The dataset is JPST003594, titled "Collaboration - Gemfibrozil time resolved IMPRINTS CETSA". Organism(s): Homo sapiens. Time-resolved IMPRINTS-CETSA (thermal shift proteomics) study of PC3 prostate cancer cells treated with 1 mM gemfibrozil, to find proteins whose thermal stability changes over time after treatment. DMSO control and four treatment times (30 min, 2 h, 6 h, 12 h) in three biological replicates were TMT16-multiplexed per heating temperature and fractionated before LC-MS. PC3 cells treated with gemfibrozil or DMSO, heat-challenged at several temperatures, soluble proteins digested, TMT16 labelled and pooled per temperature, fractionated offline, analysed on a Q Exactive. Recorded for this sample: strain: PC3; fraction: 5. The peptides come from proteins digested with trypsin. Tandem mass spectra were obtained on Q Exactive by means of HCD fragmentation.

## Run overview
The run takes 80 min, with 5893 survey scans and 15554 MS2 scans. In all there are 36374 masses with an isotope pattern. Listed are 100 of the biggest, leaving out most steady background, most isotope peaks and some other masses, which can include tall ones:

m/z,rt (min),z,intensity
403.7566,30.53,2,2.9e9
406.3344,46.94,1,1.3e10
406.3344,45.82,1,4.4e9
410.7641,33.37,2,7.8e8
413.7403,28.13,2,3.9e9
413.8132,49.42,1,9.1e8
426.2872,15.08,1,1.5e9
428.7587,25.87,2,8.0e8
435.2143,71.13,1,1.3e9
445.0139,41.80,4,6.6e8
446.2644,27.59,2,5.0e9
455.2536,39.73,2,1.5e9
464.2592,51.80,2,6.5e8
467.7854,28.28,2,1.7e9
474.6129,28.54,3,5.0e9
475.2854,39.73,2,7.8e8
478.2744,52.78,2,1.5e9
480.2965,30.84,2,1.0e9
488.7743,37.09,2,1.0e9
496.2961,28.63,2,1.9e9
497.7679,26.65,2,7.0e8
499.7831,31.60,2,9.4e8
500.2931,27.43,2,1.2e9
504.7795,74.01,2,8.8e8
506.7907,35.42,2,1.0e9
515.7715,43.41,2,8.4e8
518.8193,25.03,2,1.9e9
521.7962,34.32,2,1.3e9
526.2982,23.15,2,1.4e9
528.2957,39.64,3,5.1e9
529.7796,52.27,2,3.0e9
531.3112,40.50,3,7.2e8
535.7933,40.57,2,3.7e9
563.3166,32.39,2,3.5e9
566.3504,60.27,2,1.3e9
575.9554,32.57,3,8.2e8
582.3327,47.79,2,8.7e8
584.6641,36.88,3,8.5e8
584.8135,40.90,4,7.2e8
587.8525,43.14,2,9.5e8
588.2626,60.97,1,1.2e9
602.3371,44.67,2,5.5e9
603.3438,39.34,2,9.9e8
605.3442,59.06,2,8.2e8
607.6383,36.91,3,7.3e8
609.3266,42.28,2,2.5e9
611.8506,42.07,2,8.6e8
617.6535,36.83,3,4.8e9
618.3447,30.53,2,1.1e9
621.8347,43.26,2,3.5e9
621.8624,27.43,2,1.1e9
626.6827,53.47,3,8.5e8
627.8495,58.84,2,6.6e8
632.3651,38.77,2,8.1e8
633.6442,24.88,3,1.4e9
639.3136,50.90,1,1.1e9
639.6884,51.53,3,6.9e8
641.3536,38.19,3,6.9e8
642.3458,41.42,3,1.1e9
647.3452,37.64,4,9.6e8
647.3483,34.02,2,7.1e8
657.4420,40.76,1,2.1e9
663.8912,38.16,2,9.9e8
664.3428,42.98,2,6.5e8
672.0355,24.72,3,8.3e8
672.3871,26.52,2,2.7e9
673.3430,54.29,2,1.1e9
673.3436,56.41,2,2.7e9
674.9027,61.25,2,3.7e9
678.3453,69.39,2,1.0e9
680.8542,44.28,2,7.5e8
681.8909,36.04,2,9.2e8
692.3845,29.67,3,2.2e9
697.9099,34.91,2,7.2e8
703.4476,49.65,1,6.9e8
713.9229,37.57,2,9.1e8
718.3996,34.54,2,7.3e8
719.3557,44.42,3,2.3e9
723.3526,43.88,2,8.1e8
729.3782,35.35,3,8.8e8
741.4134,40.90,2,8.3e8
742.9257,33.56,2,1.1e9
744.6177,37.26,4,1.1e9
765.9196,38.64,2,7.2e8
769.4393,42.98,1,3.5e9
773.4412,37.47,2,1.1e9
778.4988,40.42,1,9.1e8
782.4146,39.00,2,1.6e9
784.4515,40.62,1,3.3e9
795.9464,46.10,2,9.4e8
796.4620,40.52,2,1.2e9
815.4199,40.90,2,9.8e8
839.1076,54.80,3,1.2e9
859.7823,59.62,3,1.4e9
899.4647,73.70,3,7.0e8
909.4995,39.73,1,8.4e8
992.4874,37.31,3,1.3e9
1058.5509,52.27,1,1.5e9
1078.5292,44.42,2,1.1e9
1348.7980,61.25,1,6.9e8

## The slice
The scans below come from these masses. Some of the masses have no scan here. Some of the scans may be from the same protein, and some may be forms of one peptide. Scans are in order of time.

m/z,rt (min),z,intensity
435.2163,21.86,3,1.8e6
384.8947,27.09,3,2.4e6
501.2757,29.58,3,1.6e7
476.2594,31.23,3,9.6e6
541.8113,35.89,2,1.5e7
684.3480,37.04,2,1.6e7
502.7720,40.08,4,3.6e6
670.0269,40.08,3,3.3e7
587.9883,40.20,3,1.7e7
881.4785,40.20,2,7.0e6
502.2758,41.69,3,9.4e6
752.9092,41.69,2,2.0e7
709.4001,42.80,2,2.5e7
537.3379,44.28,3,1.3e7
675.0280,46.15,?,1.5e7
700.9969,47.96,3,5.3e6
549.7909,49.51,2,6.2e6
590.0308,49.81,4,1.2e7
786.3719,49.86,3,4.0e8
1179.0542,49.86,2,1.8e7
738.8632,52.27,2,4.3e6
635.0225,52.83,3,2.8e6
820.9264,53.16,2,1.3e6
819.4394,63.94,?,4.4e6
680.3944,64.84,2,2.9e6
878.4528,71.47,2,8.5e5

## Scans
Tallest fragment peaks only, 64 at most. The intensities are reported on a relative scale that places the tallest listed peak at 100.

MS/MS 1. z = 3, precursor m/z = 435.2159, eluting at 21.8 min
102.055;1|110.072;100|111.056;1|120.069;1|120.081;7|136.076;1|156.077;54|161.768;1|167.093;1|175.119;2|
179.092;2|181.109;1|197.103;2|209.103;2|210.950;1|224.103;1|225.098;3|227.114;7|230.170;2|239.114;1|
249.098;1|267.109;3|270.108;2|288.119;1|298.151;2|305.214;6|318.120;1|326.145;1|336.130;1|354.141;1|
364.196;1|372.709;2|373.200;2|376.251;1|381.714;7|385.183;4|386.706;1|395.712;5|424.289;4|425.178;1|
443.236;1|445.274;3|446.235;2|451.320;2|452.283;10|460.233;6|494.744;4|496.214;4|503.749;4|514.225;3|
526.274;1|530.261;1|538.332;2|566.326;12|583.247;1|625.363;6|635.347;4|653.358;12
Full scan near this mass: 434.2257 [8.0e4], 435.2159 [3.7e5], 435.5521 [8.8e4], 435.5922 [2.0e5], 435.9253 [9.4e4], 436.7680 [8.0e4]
Candidate sequences: {"(+304.21)-FNSHESAAH": "99%"}
Explained peaks:
* 156.077 = y1
* 227.114 = y2
* 298.151 = y3
* 385.183 = y4
* 514.225 = y5
* 326.145 = y6++
* 452.283 = b1
* 566.326 = b2
* 653.358 = b3
* 395.712 = b4++
* 460.233 = b5++
* 503.749 = b6++
* 209.103 = y2-H2O
* 496.214 = y5-H2O
* 635.347 = b3-H2O
* 386.706 = b4-H2O++
* 494.744 = b6-H2O++
* 530.261 = b7-H2O++
* 424.289 = a1
* 538.332 = a2
* 625.363 = a3
* 197.103 = internal-SH-CO
* 225.098 = internal-SH
* 239.114 = internal-HE-CO
* 249.098 = internal-HE-H2O
* 267.109 = internal-HE
* 270.108 = internal-ESA-H2O
* 288.119 = internal-ESA
* 336.130 = internal-SHE-H2O
* 354.141 = internal-SHE
* 425.178 = internal-HESA
* 102.055 = imm(E)
* 110.072 = imm(H)
* 120.081 = imm(F)
* 305.214 = whole tag

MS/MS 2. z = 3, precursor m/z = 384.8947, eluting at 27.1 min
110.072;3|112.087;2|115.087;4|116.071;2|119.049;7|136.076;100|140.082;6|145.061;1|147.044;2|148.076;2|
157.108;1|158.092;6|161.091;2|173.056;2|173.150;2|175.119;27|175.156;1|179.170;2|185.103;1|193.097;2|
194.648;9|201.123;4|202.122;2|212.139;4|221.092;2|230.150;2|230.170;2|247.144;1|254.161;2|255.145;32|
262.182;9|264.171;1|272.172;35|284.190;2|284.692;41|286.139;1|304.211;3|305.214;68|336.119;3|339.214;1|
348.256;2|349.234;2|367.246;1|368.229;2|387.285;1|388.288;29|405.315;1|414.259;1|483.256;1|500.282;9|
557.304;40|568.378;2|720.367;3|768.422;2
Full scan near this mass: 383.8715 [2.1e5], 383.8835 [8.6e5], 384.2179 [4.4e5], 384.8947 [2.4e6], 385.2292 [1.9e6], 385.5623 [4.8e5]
Candidate sequences: {"K(+304.21)YGDIPR": "75%", "(+304.21)-KYGDIPR": "20%"}
Explained peaks (best match):
* 175.119 = y1
* 272.172 = y2
* 500.282 = y4
* 557.304 = y5
* 720.367 = y6
* 768.422 = b4
* 157.108 = y1-H2O
* 158.092 = y1-NH3
* 254.161 = y2-H2O
* 255.145 = y2-NH3
* 367.246 = y3-H2O
* 368.229 = y3-NH3
* 483.256 = y4-NH3
* 405.315 = a1
* 568.378 = a2
* 145.061 = internal-GD-CO
* 173.056 = internal-GD
* 193.097 = internal-YG-CO
* 221.092 = internal-YG
* 286.139 = internal-GDI
* 336.119 = internal-YGD
* 112.087 = imm(R-NH3)
* 136.076 = imm(Y)
* 305.214 = whole tag

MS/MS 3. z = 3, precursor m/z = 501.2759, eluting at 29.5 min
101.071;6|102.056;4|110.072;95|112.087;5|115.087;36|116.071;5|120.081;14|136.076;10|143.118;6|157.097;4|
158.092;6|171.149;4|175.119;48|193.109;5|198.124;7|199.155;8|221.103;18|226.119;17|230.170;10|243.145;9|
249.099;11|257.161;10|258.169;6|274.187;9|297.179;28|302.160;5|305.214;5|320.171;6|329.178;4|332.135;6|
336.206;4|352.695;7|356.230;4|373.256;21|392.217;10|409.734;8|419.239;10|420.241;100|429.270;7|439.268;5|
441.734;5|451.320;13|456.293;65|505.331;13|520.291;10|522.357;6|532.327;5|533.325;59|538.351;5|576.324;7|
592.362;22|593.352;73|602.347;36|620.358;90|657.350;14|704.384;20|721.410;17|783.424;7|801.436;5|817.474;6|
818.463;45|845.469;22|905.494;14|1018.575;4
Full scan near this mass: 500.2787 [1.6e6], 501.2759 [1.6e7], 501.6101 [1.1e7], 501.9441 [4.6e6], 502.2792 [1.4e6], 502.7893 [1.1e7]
Candidate sequences: {"(+304.21)-DLSPQHM(+15.99)VVR": "99%"}
Explained peaks:
* 175.119 = y1
* 274.187 = y2
* 373.256 = y3
* 520.291 = y4
* 657.350 = y5
* 329.178 = y5++
* 441.734 = y7++
* 420.241 = b1
* 533.325 = b2
* 620.358 = b3
* 845.469 = b5
* 158.092 = y1-NH3
* 257.161 = y2-NH3
* 356.230 = y3-NH3
* 456.293 = y4-CH4SO
* 593.352 = y5-CH4SO
* 297.179 = y5-CH4SO++
* 721.410 = y6-CH4SO
* 818.463 = y7-CH4SO
* 409.734 = y7-CH4SO++
* 905.494 = y8-CH4SO
* 1018.575 = y9-CH4SO
* 602.347 = b3-H2O
* 505.331 = a2
* 592.362 = a3
* 817.474 = a5
* 198.124 = internal-PQ-CO
* 226.119 = internal-PQ
* 101.071 = imm(Q)
* 110.072 = imm(H)
* 112.087 = imm(R-NH3)
* 305.214 = whole tag

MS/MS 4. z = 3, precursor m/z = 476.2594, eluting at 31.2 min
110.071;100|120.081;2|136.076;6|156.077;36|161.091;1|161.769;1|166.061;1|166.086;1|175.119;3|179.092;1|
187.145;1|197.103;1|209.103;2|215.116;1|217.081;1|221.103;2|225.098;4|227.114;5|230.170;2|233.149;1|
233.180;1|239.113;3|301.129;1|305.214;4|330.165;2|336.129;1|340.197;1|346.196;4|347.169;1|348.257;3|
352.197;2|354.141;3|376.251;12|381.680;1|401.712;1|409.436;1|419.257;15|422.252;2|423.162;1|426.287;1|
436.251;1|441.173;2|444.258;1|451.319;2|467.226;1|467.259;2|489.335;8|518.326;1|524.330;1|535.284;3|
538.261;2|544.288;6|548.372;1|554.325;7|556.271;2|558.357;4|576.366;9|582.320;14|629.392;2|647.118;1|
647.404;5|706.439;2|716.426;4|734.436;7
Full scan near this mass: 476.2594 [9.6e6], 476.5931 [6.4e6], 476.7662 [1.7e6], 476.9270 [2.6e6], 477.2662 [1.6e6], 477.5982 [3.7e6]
Candidate sequences: {"(+304.21)-ALSASHTDLAH": "99%"}
Explained peaks:
* 156.077 = y1
* 227.114 = y2
* 340.197 = y3
* 556.271 = y5
* 347.169 = y6++
* 376.251 = b1
* 489.335 = b2
* 576.366 = b3
* 647.404 = b4
* 734.436 = b5
* 436.251 = b6++
* 544.288 = b8++
* 209.103 = y2-H2O
* 538.261 = y5-H2O
* 381.680 = y7-H2O++
* 558.357 = b3-H2O
* 629.392 = b4-H2O
* 716.426 = b5-H2O
* 535.284 = b8-H2O++
* 348.257 = a1
* 548.372 = a3
* 706.439 = a5
* 197.103 = internal-SH-CO
* 217.081 = internal-TD
* 221.103 = internal-HT-H2O
* 225.098 = internal-SH
* 239.113 = internal-HT
* 330.165 = internal-TDL
* 336.129 = internal-HTD-H2O
* 354.141 = internal-HTD
* 441.173 = internal-SHTD
* 467.226 = internal-HTDL
* 110.071 = imm(H)
* 305.214 = whole tag

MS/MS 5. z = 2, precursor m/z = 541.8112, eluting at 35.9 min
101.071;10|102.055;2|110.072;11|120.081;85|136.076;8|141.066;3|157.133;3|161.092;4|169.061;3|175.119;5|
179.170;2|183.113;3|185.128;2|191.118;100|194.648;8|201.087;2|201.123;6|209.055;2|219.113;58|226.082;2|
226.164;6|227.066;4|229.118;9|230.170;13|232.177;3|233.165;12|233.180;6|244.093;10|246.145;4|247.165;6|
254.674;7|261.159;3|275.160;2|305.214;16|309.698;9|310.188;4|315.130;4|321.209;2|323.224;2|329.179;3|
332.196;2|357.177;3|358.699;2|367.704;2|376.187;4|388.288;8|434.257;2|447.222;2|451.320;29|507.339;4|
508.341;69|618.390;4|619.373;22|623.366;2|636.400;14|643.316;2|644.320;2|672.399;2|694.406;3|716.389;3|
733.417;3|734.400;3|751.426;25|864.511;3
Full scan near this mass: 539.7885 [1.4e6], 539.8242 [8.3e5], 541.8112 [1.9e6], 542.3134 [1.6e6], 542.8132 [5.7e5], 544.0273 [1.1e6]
Candidate sequences: {"AFIDQGK(+304.21)": "98%"}
Explained peaks:
* 451.320 = y1
* 508.341 = y2
* 636.400 = y3
* 751.426 = y4
* 864.511 = y5
* 219.113 = b2
* 332.196 = b3
* 447.222 = b4
* 618.390 = y3-H2O
* 619.373 = y3-NH3
* 733.417 = y4-H2O
* 734.400 = y4-NH3
* 367.704 = y4-NH3++
* 191.118 = a2
* 201.123 = internal-ID-CO
* 229.118 = internal-ID
* 233.165 = internal-FI-CO
* 244.093 = internal-DQ
* 261.159 = internal-FI
* 357.177 = internal-IDQ
* 376.187 = internal-FID
* 101.071 = imm(Q)
* 120.081 = imm(F)
* 305.214 = whole tag

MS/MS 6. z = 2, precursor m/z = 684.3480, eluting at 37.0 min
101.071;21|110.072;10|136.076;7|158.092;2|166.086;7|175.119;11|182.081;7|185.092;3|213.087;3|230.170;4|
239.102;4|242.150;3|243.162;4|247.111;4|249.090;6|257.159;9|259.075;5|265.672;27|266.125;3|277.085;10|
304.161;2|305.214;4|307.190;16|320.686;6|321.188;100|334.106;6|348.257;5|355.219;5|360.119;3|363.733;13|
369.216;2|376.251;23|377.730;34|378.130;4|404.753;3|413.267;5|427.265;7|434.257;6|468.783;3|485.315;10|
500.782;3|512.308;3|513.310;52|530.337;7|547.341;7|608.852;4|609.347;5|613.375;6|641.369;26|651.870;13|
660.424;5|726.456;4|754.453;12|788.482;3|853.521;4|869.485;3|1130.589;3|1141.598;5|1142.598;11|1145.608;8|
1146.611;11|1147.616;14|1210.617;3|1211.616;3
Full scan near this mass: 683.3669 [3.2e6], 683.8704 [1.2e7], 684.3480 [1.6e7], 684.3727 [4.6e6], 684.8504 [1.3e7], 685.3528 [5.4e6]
Candidate sequences: {"(+304.21)-AHQLVM(+15.99)EGY": "99%"}
Explained peaks:
* 182.081 = y1
* 239.102 = y2
* 376.251 = b1
* 513.310 = b2
* 641.369 = b3
* 754.453 = b4
* 377.730 = b4++
* 853.521 = b5
* 427.265 = b5++
* 500.782 = b6++
* 369.216 = b4-NH3++
* 348.257 = a1
* 485.315 = a2
* 613.375 = a3
* 726.456 = a4
* 334.106 = internal-M(+15.99)EG
* 101.071 = imm(Q)
* 110.072 = imm(H)
* 136.076 = imm(Y)
* 305.214 = whole tag

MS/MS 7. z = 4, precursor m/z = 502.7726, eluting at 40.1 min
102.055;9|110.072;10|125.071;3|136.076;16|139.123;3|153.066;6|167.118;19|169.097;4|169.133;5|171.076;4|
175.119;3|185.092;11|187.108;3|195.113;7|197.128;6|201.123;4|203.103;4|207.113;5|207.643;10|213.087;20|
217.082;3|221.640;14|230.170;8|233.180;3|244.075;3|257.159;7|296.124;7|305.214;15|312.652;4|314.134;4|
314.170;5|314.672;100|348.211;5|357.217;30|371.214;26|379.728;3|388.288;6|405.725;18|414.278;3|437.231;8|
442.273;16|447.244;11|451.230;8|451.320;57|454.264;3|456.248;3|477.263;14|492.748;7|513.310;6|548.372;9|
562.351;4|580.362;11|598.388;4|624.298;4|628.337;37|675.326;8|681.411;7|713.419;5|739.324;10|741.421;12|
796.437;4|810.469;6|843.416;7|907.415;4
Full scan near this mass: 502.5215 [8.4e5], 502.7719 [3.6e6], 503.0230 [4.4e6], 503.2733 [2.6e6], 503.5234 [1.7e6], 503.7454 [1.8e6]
Candidate sequences: {"(+304.21)-HADIC(+57.02)TLPDTEK(+304.21)": "99%"}
Explained peaks:
* 451.320 = y1
* 580.362 = y2
* 681.411 = y3
* 796.437 = y4
* 447.244 = y5++
* 442.273 = b1
* 221.640 = b1++
* 513.310 = b2
* 257.159 = b2++
* 628.337 = b3
* 314.672 = b3++
* 741.421 = b4
* 371.214 = b4++
* 451.230 = b5++
* 562.351 = y2-H2O
* 492.748 = b6-H2O++
* 414.278 = a1
* 185.092 = internal-PD-CO
* 213.087 = internal-PD
* 217.082 = internal-DT
* 296.124 = internal-PDT-H2O
* 314.134 = internal-PDT
* 102.055 = imm(E)
* 110.072 = imm(H)
* 305.214 = whole tag

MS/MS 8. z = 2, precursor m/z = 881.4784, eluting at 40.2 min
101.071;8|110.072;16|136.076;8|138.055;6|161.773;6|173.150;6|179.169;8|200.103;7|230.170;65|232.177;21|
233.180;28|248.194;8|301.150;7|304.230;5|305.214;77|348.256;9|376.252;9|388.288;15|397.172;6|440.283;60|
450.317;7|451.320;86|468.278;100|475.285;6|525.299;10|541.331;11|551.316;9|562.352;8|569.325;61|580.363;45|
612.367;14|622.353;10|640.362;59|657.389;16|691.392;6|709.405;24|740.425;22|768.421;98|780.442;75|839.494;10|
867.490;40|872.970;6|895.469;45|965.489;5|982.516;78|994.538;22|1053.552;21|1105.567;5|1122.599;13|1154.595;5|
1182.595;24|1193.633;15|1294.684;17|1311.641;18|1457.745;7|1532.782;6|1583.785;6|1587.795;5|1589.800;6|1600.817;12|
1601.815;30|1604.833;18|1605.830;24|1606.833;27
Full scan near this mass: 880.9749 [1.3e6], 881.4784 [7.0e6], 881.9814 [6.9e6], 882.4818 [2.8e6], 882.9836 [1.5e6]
Candidate sequences: {"(+304.21)-YTAQVDAEEK(+304.21)": "99%"}
Explained peaks:
* 451.320 = y1
* 580.363 = y2
* 709.405 = y3
* 780.442 = y4
* 895.469 = y5
* 994.538 = y6
* 1122.599 = y7
* 1193.633 = y8
* 1294.684 = y9
* 468.278 = b1
* 569.325 = b2
* 640.362 = b3
* 768.421 = b4
* 867.490 = b5
* 982.516 = b6
* 1053.552 = b7
* 1182.595 = b8
* 1311.641 = b9
* 562.352 = y2-H2O
* 691.392 = y3-H2O
* 1105.567 = y7-NH3
* 551.316 = b2-H2O
* 622.353 = b3-H2O
* 965.489 = b6-NH3
* 440.283 = a1
* 541.331 = a2
* 612.367 = a3
* 740.425 = a4
* 839.494 = a5
* 1154.595 = a8
* 872.970 = prec-NH3++
* 200.103 = internal-AQ
* 301.150 = internal-TAQ
* 101.071 = imm(Q)
* 136.076 = imm(Y)
* 305.214 = whole tag

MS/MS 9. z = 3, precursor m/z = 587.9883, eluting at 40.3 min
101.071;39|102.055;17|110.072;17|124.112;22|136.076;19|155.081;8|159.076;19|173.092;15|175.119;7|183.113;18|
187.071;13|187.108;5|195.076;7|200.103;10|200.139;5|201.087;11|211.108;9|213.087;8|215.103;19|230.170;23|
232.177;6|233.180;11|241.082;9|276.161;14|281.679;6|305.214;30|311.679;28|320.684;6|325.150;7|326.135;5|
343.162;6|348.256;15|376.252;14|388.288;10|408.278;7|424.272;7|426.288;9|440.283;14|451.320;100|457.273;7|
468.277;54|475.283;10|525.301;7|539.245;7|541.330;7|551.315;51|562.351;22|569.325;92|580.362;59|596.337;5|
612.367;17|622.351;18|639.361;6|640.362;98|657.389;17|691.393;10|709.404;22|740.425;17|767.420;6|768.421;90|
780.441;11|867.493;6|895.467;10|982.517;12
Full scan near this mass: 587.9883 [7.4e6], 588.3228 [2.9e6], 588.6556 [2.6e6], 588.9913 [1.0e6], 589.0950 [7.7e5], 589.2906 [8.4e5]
Same neutral mass as scan 8, in a different charge state and at about the same time. Shared peaks include scan 8's b4, b5, b6, y1, y2, y3, y4 and y5.
Candidate sequences: {"(+304.21)-YTAQVDAEEK(+304.21)": "99%"}
Explained peaks:
* 451.320 = y1
* 580.362 = y2
* 709.404 = y3
* 780.441 = y4
* 895.467 = y5
* 468.277 = b1
* 569.325 = b2
* 640.362 = b3
* 768.421 = b4
* 867.493 = b5
* 982.517 = b6
* 562.351 = y2-H2O
* 281.679 = y2-H2O++
* 691.393 = y3-H2O
* 551.315 = b2-H2O
* 622.351 = b3-H2O
* 440.283 = a1
* 541.330 = a2
* 612.367 = a3
* 740.425 = a4
* 155.081 = internal-TA-H2O
* 159.076 = internal-DA-CO
* 173.092 = internal-TA
* 187.071 = internal-DA
* 187.108 = internal-VD-CO
* 200.103 = internal-AQ
* 201.087 = internal-AE
* 215.103 = internal-VD
* 343.162 = internal-QVD
* 101.071 = imm(Q)
* 102.055 = imm(E)
* 136.076 = imm(Y)
* 305.214 = whole tag

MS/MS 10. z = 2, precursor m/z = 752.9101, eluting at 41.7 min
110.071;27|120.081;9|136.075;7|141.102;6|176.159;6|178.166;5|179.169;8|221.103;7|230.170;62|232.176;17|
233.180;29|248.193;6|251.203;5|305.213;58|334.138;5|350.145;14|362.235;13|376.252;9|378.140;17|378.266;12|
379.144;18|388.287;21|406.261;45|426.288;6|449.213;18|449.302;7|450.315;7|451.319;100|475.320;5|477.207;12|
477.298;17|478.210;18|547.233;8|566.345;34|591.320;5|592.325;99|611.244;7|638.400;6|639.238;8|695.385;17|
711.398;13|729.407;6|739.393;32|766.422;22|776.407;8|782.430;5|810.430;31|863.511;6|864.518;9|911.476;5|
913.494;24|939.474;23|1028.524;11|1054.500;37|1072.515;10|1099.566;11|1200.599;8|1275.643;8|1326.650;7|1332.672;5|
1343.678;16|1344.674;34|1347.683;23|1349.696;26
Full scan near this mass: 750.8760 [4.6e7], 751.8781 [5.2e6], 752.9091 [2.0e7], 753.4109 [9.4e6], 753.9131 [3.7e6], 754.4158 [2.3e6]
Candidate sequences: {"(+304.21)-TADFAEDK(+304.21)": "99%"}
Explained peaks:
* 451.319 = y1
* 566.345 = y2
* 695.385 = y3
* 766.422 = y4
* 913.494 = y5
* 1028.524 = y6
* 1099.566 = y7
* 406.261 = b1
* 477.298 = b2
* 592.325 = b3
* 739.393 = b4
* 810.430 = b5
* 939.474 = b6
* 1054.500 = b7
* 378.266 = a1
* 449.302 = a2
* 711.398 = a4
* 782.430 = a5
* 911.476 = a6
* 334.138 = internal-ADF
* 120.081 = imm(F)
* 305.213 = whole tag

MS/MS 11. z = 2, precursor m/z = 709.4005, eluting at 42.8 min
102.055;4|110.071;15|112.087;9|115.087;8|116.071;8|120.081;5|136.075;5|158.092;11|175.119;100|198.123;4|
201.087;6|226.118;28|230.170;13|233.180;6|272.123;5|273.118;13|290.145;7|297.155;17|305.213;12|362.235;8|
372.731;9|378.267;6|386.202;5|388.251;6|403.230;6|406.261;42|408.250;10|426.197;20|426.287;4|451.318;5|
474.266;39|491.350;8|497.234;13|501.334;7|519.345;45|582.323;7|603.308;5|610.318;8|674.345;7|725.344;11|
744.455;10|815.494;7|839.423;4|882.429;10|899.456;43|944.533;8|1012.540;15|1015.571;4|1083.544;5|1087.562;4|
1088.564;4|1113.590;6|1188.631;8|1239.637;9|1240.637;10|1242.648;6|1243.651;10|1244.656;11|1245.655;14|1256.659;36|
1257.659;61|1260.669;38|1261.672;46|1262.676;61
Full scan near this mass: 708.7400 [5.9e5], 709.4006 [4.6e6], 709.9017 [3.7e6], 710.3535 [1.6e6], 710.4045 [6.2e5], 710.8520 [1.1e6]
Candidate sequences: {"(+304.21)-TLPQAEALDR": "99%"}
Explained peaks:
* 175.119 = y1
* 290.145 = y2
* 403.230 = y3
* 474.266 = y4
* 603.308 = y5
* 674.345 = y6
* 899.456 = y8
* 1012.540 = y9
* 406.261 = b1
* 519.345 = b2
* 744.455 = b4
* 815.494 = b5
* 944.533 = b6
* 1015.571 = b7
* 158.092 = y1-NH3
* 273.118 = y2-NH3
* 386.202 = y3-NH3
* 882.429 = y8-NH3
* 501.334 = b2-H2O
* 378.267 = a1
* 491.350 = a2
* 198.123 = internal-PQ-CO
* 201.087 = internal-AE
* 226.118 = internal-PQ
* 272.123 = internal-AEA
* 297.155 = internal-PQA
* 426.197 = internal-PQAE
* 497.234 = internal-PQAEA
* 610.318 = internal-PQAEAL
* 102.055 = imm(E)
* 112.087 = imm(R-NH3)
* 305.213 = whole tag

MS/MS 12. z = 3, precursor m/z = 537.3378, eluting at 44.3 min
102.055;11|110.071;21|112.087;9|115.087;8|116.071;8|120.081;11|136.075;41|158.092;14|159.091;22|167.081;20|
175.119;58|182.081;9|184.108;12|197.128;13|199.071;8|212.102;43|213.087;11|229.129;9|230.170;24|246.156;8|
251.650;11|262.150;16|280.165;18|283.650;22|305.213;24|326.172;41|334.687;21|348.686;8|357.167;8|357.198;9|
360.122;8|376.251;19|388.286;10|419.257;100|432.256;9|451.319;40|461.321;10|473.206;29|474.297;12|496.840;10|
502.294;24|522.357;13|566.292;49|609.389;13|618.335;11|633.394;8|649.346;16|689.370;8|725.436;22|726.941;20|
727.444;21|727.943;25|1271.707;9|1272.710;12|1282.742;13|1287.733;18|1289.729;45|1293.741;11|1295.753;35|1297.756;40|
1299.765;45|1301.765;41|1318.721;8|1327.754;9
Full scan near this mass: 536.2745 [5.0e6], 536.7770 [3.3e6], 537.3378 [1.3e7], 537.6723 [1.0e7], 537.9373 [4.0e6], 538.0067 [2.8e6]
Candidate sequences: {"(+304.21)-ALK(+304.21)AWSVAR": "90%"}
Explained peaks:
* 175.119 = y1
* 246.156 = y2
* 432.256 = y4
* 618.335 = y5
* 689.370 = y6
* 376.251 = b1
* 461.321 = b3++
* 496.840 = b4++
* 633.394 = b6++
* 158.092 = y1-NH3
* 229.129 = y2-NH3
* 112.087 = imm(R-NH3)
* 159.091 = imm(W)
* 305.213 = whole tag

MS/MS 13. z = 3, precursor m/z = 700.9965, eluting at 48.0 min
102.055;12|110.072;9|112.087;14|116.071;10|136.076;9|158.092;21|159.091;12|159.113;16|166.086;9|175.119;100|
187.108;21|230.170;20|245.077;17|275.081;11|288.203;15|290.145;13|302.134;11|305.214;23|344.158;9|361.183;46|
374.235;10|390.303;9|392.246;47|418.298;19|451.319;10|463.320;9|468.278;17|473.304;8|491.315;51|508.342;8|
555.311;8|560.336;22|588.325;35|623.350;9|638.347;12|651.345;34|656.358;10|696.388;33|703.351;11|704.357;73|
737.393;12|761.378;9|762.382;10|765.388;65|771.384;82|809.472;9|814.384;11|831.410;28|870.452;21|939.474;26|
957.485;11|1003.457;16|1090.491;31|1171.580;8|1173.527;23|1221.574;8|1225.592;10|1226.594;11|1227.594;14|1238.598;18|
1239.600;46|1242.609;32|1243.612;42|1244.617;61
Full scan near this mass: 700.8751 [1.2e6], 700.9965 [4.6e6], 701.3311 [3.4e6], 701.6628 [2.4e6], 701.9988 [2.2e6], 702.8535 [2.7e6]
Candidate sequences: {"(+304.21)-SVC(+57.02)NVM(+15.99)SGDQDNWLR": "99%"}
Explained peaks:
* 175.119 = y1
* 288.203 = y2
* 588.325 = y4
* 703.351 = y5
* 831.410 = y6
* 1003.457 = y8
* 1090.491 = y9
* 392.246 = b1
* 491.315 = b2
* 651.345 = b3
* 765.388 = b4
* 158.092 = y1-NH3
* 814.384 = y6-NH3
* 1173.527 = y10-CH4SO
* 473.304 = b2-H2O
* 463.320 = a2
* 623.350 = a3
* 737.393 = a4
* 112.087 = imm(R-NH3)
* 159.091 = imm(W)
* 305.214 = whole tag

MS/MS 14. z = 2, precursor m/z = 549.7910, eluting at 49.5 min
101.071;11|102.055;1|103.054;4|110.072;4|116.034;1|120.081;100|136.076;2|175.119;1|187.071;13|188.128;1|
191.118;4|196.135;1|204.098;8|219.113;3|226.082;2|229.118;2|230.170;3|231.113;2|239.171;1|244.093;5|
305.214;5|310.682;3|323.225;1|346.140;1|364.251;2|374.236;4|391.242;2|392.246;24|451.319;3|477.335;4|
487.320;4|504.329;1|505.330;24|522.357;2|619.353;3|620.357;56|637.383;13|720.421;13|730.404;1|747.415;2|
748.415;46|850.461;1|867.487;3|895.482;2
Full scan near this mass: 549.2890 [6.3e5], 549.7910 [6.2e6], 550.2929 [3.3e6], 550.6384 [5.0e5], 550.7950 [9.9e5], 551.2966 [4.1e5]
Candidate sequences: {"(+304.21)-SIDQFAN": "95%"}
Explained peaks:
* 204.098 = y2
* 392.246 = b1
* 505.330 = b2
* 620.357 = b3
* 748.415 = b4
* 895.482 = b5
* 116.034 = y1-NH3
* 187.071 = y2-NH3
* 487.320 = b2-H2O
* 730.404 = b4-H2O
* 364.251 = a1
* 477.335 = a2
* 720.421 = a4
* 867.487 = a5
* 191.118 = internal-FA-CO
* 219.113 = internal-FA
* 229.118 = internal-ID
* 244.093 = internal-DQ
* 101.071 = imm(Q)
* 120.081 = imm(F)
* 305.214 = whole tag

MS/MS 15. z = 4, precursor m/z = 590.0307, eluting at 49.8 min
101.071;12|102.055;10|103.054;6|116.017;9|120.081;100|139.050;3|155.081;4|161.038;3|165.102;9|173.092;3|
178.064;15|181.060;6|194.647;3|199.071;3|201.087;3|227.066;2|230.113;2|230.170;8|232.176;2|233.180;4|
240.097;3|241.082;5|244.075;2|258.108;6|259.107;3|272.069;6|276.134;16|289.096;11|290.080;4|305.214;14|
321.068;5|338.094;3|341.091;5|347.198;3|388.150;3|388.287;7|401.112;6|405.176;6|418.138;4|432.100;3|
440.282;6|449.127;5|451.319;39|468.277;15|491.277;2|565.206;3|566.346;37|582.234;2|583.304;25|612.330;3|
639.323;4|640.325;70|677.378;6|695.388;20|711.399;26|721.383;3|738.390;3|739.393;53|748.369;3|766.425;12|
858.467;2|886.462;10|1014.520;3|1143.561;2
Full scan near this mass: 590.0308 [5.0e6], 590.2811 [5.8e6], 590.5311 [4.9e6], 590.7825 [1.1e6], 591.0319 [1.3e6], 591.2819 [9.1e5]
Candidate sequences: {"(+304.21)-YN(+0.98)GVFQEC(+57.02)C(+57.02)QAEDK(+304.21)": "99%"}
Explained peaks:
* 451.319 = y1
* 566.346 = y2
* 695.388 = y3
* 766.425 = y4
* 468.277 = b1
* 583.304 = b2
* 640.325 = b3
* 739.393 = b4
* 886.462 = b5
* 1014.520 = b6
* 1143.561 = b7
* 677.378 = y3-H2O
* 721.383 = b4-H2O
* 440.282 = a1
* 612.330 = a3
* 711.399 = a4
* 858.467 = a5
* 173.092 = internal-AE-CO
* 201.087 = internal-AE
* 230.113 = internal-QE-CO
* 240.097 = internal-QE-H2O
* 258.108 = internal-QE
* 272.069 = internal-EC(+57.02)-H2O
* 276.134 = internal-FQ
* 289.096 = internal-C(+57.02)Q
* 290.080 = internal-EC(+57.02)
* 321.068 = internal-C(+57.02)C(+57.02)
* 405.176 = internal-FQE
* 418.138 = internal-QEC(+57.02)
* 449.127 = internal-C(+57.02)C(+57.02)Q
* 565.206 = internal-FQEC(+57.02)
* 101.071 = imm(Q)
* 102.055 = imm(E)
* 120.081 = imm(F)
* 305.214 = whole tag

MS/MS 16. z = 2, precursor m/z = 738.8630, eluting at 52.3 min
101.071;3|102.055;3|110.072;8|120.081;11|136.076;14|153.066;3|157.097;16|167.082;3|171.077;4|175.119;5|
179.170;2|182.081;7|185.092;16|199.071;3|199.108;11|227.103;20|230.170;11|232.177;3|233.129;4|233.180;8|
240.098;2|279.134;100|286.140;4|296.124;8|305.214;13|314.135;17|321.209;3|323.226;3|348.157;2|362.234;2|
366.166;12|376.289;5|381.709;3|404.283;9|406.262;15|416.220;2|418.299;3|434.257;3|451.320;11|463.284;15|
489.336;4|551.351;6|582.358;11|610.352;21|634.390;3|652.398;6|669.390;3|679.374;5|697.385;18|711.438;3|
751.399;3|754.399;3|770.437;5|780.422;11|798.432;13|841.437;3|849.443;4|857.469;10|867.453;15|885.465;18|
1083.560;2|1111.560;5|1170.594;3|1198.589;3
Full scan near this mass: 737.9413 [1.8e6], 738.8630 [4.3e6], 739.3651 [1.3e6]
Candidate sequences: {"(+304.21)-TGFSTSPESPY": "99%"}
Explained peaks:
* 182.081 = y1
* 279.134 = y2
* 366.166 = y3
* 406.262 = b1
* 463.284 = b2
* 610.352 = b3
* 697.385 = b4
* 798.432 = b5
* 885.465 = b6
* 1111.560 = b8
* 1198.589 = b9
* 348.157 = y3-H2O
* 679.374 = b4-H2O
* 780.422 = b5-H2O
* 867.453 = b6-H2O
* 582.358 = a3
* 669.390 = a4
* 770.437 = a5
* 857.469 = a6
* 1083.560 = a8
* 1170.594 = a9
* 157.097 = internal-SP-CO
* 167.082 = internal-SP-H2O
* 185.092 = internal-SP
* 199.108 = internal-PE-CO
* 227.103 = internal-PE
* 286.140 = internal-TSP
* 296.124 = internal-SPE-H2O
* 314.135 = internal-SPE
* 102.055 = imm(E)
* 120.081 = imm(F)
* 136.076 = imm(Y)
* 305.214 = whole tag

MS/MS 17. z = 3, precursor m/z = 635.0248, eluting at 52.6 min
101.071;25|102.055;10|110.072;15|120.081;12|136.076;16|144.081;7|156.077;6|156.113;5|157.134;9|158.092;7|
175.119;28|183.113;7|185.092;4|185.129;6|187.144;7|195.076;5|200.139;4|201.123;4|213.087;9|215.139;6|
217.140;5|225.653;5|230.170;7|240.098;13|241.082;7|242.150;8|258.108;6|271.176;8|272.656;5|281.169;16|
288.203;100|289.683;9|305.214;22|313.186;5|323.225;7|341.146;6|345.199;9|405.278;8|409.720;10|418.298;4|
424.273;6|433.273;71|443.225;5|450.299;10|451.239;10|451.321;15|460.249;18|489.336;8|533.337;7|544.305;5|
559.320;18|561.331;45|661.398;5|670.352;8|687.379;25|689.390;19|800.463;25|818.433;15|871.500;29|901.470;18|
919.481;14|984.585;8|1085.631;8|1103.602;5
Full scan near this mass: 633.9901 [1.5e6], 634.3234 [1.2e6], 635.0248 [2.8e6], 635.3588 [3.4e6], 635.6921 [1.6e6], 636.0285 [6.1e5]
Candidate sequences: {"(+304.21)-QQQETLAIQVGDLR": "99%"}
Explained peaks:
* 175.119 = y1
* 288.203 = y2
* 460.249 = y4
* 559.320 = y5
* 687.379 = y6
* 800.463 = y7
* 871.500 = y8
* 984.585 = y9
* 1085.631 = y10
* 433.273 = b1
* 561.331 = b2
* 689.390 = b3
* 818.433 = b4
* 919.481 = b5
* 1103.602 = b7
* 158.092 = y1-NH3
* 271.176 = y2-NH3
* 443.225 = y4-NH3
* 670.352 = y6-NH3
* 544.305 = b2-NH3
* 901.470 = b5-H2O
* 405.278 = a1
* 533.337 = a2
* 661.398 = a3
* 157.134 = internal-LA-CO
* 185.129 = internal-LA
* 187.144 = internal-TL-CO
* 215.139 = internal-TL
* 240.098 = internal-QE-H2O
* 242.150 = internal-IQ
* 258.108 = internal-QE
* 313.186 = internal-AIQ
* 101.071 = imm(Q)
* 102.055 = imm(E)
* 305.214 = whole tag

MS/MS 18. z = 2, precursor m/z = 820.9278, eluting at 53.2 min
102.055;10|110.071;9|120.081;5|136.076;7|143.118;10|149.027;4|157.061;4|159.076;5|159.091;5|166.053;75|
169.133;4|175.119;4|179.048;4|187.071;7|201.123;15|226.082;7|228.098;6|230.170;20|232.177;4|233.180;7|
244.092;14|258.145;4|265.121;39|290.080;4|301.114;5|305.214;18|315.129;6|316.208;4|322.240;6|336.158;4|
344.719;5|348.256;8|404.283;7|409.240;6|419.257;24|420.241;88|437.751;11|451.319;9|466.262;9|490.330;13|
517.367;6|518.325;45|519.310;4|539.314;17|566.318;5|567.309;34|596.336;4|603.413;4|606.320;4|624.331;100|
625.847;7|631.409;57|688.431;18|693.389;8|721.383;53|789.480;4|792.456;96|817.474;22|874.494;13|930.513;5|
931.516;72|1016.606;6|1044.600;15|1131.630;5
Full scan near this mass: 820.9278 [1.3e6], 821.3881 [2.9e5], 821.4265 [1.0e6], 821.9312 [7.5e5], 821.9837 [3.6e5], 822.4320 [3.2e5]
Candidate sequences: {"(+304.21)-NVIGEGGISSSAVM(+15.99)": "99%"}
Explained peaks:
* 166.053 = y1
* 265.121 = y2
* 336.158 = y3
* 419.257 = b1
* 518.325 = b2
* 631.409 = b3
* 688.431 = b4
* 817.474 = b5
* 874.494 = b6
* 931.516 = b7
* 1044.600 = b8
* 1131.630 = b9
* 201.123 = y2-CH4SO
* 490.330 = a2
* 603.413 = a3
* 789.480 = a5
* 1016.606 = a8
* 226.082 = internal-GEG-H2O
* 244.092 = internal-GEG
* 258.145 = internal-GIS
* 301.114 = internal-GEGG
* 102.055 = imm(E)
* 305.214 = whole tag

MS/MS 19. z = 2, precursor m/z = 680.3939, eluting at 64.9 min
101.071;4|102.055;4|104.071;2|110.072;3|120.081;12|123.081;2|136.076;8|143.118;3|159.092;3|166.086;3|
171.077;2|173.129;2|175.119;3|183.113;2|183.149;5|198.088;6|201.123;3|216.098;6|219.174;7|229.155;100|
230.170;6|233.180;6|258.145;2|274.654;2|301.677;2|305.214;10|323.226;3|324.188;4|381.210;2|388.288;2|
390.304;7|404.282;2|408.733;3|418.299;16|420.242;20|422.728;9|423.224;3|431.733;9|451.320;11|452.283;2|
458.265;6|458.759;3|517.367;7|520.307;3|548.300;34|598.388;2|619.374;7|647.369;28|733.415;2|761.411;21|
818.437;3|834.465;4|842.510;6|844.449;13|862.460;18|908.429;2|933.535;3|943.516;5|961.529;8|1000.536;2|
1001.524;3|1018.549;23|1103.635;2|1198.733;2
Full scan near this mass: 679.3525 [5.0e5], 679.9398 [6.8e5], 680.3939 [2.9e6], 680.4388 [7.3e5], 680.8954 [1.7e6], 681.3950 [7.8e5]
Candidate sequences: {"(+304.21)-DQVNTVGIPI": "99%"}
Explained peaks:
* 229.155 = y2
* 420.242 = b1
* 548.300 = b2
* 647.369 = b3
* 761.411 = b4
* 862.460 = b5
* 961.529 = b6
* 1018.549 = b7
* 844.449 = b5-H2O
* 943.516 = b6-H2O
* 1000.536 = b7-H2O
* 1001.524 = b7-NH3
* 520.307 = a2
* 619.374 = a3
* 733.415 = a4
* 834.465 = a5
* 933.535 = a6
* 173.129 = internal-TV-CO
* 183.113 = internal-TV-H2O
* 198.088 = internal-NT-H2O
* 201.123 = internal-TV
* 216.098 = internal-NT
* 258.145 = internal-TVG
* 101.071 = imm(Q)
* 305.214 = whole tag

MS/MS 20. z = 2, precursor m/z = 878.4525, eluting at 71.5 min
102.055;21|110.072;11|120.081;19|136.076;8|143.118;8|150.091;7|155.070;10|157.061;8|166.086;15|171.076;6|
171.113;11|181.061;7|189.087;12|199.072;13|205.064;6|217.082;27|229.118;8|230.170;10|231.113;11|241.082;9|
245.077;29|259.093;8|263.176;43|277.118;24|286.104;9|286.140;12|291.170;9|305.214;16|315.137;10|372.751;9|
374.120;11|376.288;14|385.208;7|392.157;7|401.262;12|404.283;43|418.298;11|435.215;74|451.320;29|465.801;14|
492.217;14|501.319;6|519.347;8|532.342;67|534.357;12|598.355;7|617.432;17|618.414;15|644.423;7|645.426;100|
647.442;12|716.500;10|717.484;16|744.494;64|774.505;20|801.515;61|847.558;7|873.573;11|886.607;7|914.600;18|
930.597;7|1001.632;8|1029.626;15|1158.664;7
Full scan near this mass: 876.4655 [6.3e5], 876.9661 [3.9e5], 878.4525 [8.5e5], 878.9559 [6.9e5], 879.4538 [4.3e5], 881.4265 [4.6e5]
Candidate sequences: {"(+304.21)-VQLVGLDEESSEF": "99%"}
Explained peaks:
* 166.086 = y1
* 404.283 = b1
* 532.342 = b2
* 645.426 = b3
* 744.494 = b4
* 801.515 = b5
* 914.600 = b6
* 1029.626 = b7
* 1158.664 = b8
* 277.118 = y2-H2O
* 376.288 = a1
* 617.432 = a3
* 716.500 = a4
* 886.607 = a6
* 1001.632 = a7
* 143.118 = internal-GL-CO
* 171.113 = internal-GL
* 189.087 = internal-ES-CO
* 199.072 = internal-ES-H2O
* 217.082 = internal-ES
* 229.118 = internal-LD
* 241.082 = internal-EE-H2O
* 245.077 = internal-DE
* 259.093 = internal-EE
* 286.140 = internal-GLD
* 374.120 = internal-DEE
* 385.208 = internal-VGLD
* 102.055 = imm(E)
* 120.081 = imm(F)
* 305.214 = whole tag

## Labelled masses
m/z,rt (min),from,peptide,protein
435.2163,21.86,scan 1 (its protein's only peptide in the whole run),(+304.21)-FNSHESAAH,TIA1 (rests on one peptide)
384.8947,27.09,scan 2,K(+304.21)YGDIPR (site uncertain),LSM1
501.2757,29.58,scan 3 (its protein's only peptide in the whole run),(+304.21)-DLSPQHM(+15.99)VVR,HARS2 (rests on one peptide)
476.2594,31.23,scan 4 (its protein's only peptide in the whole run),(+304.21)-ALSASHTDLAH,KLC1 (or a close relative) (rests on one peptide)
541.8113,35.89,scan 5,AFIDQGK(+304.21),AK3
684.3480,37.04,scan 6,(+304.21)-AHQLVM(+15.99)EGY,PPP2CA (or a close relative)
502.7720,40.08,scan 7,(+304.21)-HADIC(+57.02)TLPDTEK(+304.21),"ALB of Bos taurus, a contaminant"
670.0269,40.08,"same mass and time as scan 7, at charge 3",(+304.21)-HADIC(+57.02)TLPDTEK(+304.21),"ALB of Bos taurus, a contaminant"
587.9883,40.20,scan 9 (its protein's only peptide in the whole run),(+304.21)-YTAQVDAEEK(+304.21),ATP5PD (rests on one peptide)
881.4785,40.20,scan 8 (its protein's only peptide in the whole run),(+304.21)-YTAQVDAEEK(+304.21),ATP5PD (rests on one peptide)
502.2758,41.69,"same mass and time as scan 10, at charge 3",(+304.21)-TADFAEDK(+304.21),"ALB of Bos taurus, a contaminant"
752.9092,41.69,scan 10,(+304.21)-TADFAEDK(+304.21),"ALB of Bos taurus, a contaminant"
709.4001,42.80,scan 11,(+304.21)-TLPQAEALDR,AK3
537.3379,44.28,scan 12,(+304.21)-ALK(+304.21)AWSVAR,"ALB of Bos taurus, a contaminant"
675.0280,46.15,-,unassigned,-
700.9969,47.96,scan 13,(+304.21)-SVC(+57.02)NVM(+15.99)SGDQDNWLR,EPHA2
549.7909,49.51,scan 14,(+304.21)-SIDQFAN,LSM1
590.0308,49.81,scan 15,(+304.21)-YN(+0.98)GVFQEC(+57.02)C(+57.02)QAEDK(+304.21),"ALB of Bos taurus, a contaminant"
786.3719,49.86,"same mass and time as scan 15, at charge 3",(+304.21)-YN(+0.98)GVFQEC(+57.02)C(+57.02)QAEDK(+304.21),"ALB of Bos taurus, a contaminant"
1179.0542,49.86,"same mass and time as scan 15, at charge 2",(+304.21)-YN(+0.98)GVFQEC(+57.02)C(+57.02)QAEDK(+304.21),"ALB of Bos taurus, a contaminant"
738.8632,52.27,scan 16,(+304.21)-TGFSTSPESPY,PRMT1
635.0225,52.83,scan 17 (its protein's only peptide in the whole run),(+304.21)-QQQETLAIQVGDLR,TMF1 (rests on one peptide)
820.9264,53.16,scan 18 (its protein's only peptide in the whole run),(+304.21)-NVIGEGGISSSAVM(+15.99),SERPINB7 (rests on one peptide)
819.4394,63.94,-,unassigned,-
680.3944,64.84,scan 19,(+304.21)-DQVNTVGIPI,EPHA2
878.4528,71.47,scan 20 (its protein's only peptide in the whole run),(+304.21)-VQLVGLDEESSEF,DCAF7 (rests on one peptide)

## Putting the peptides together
- Scans 2 and 14: 2 peptides of U6 snRNA-associated Sm-like protein LSm1 (LSM1, O15116). These scans cover residues 34-40 and 55-61 of its 133 residues.
- Scans 5 and 11: 2 peptides of GTP:AMP phosphotransferase AK3, mitochondrial (AK3, Q9UIJ7). These scans cover residues 58-64 and 95-104 of its 227 residues.
- Scans 7, 10, 12 and 15: 4 peptides of Albumin (ALB, P02769, Bos taurus), a common contaminant. These scans cover residues 184-197, 233-241, 329-336 and 533-544 of its 607 residues.
- Scans 13 and 19: 2 peptides of Ephrin type-A receptor 2 (EPHA2, P29317). These scans cover residues 68-82 and 967-976 of its 976 residues.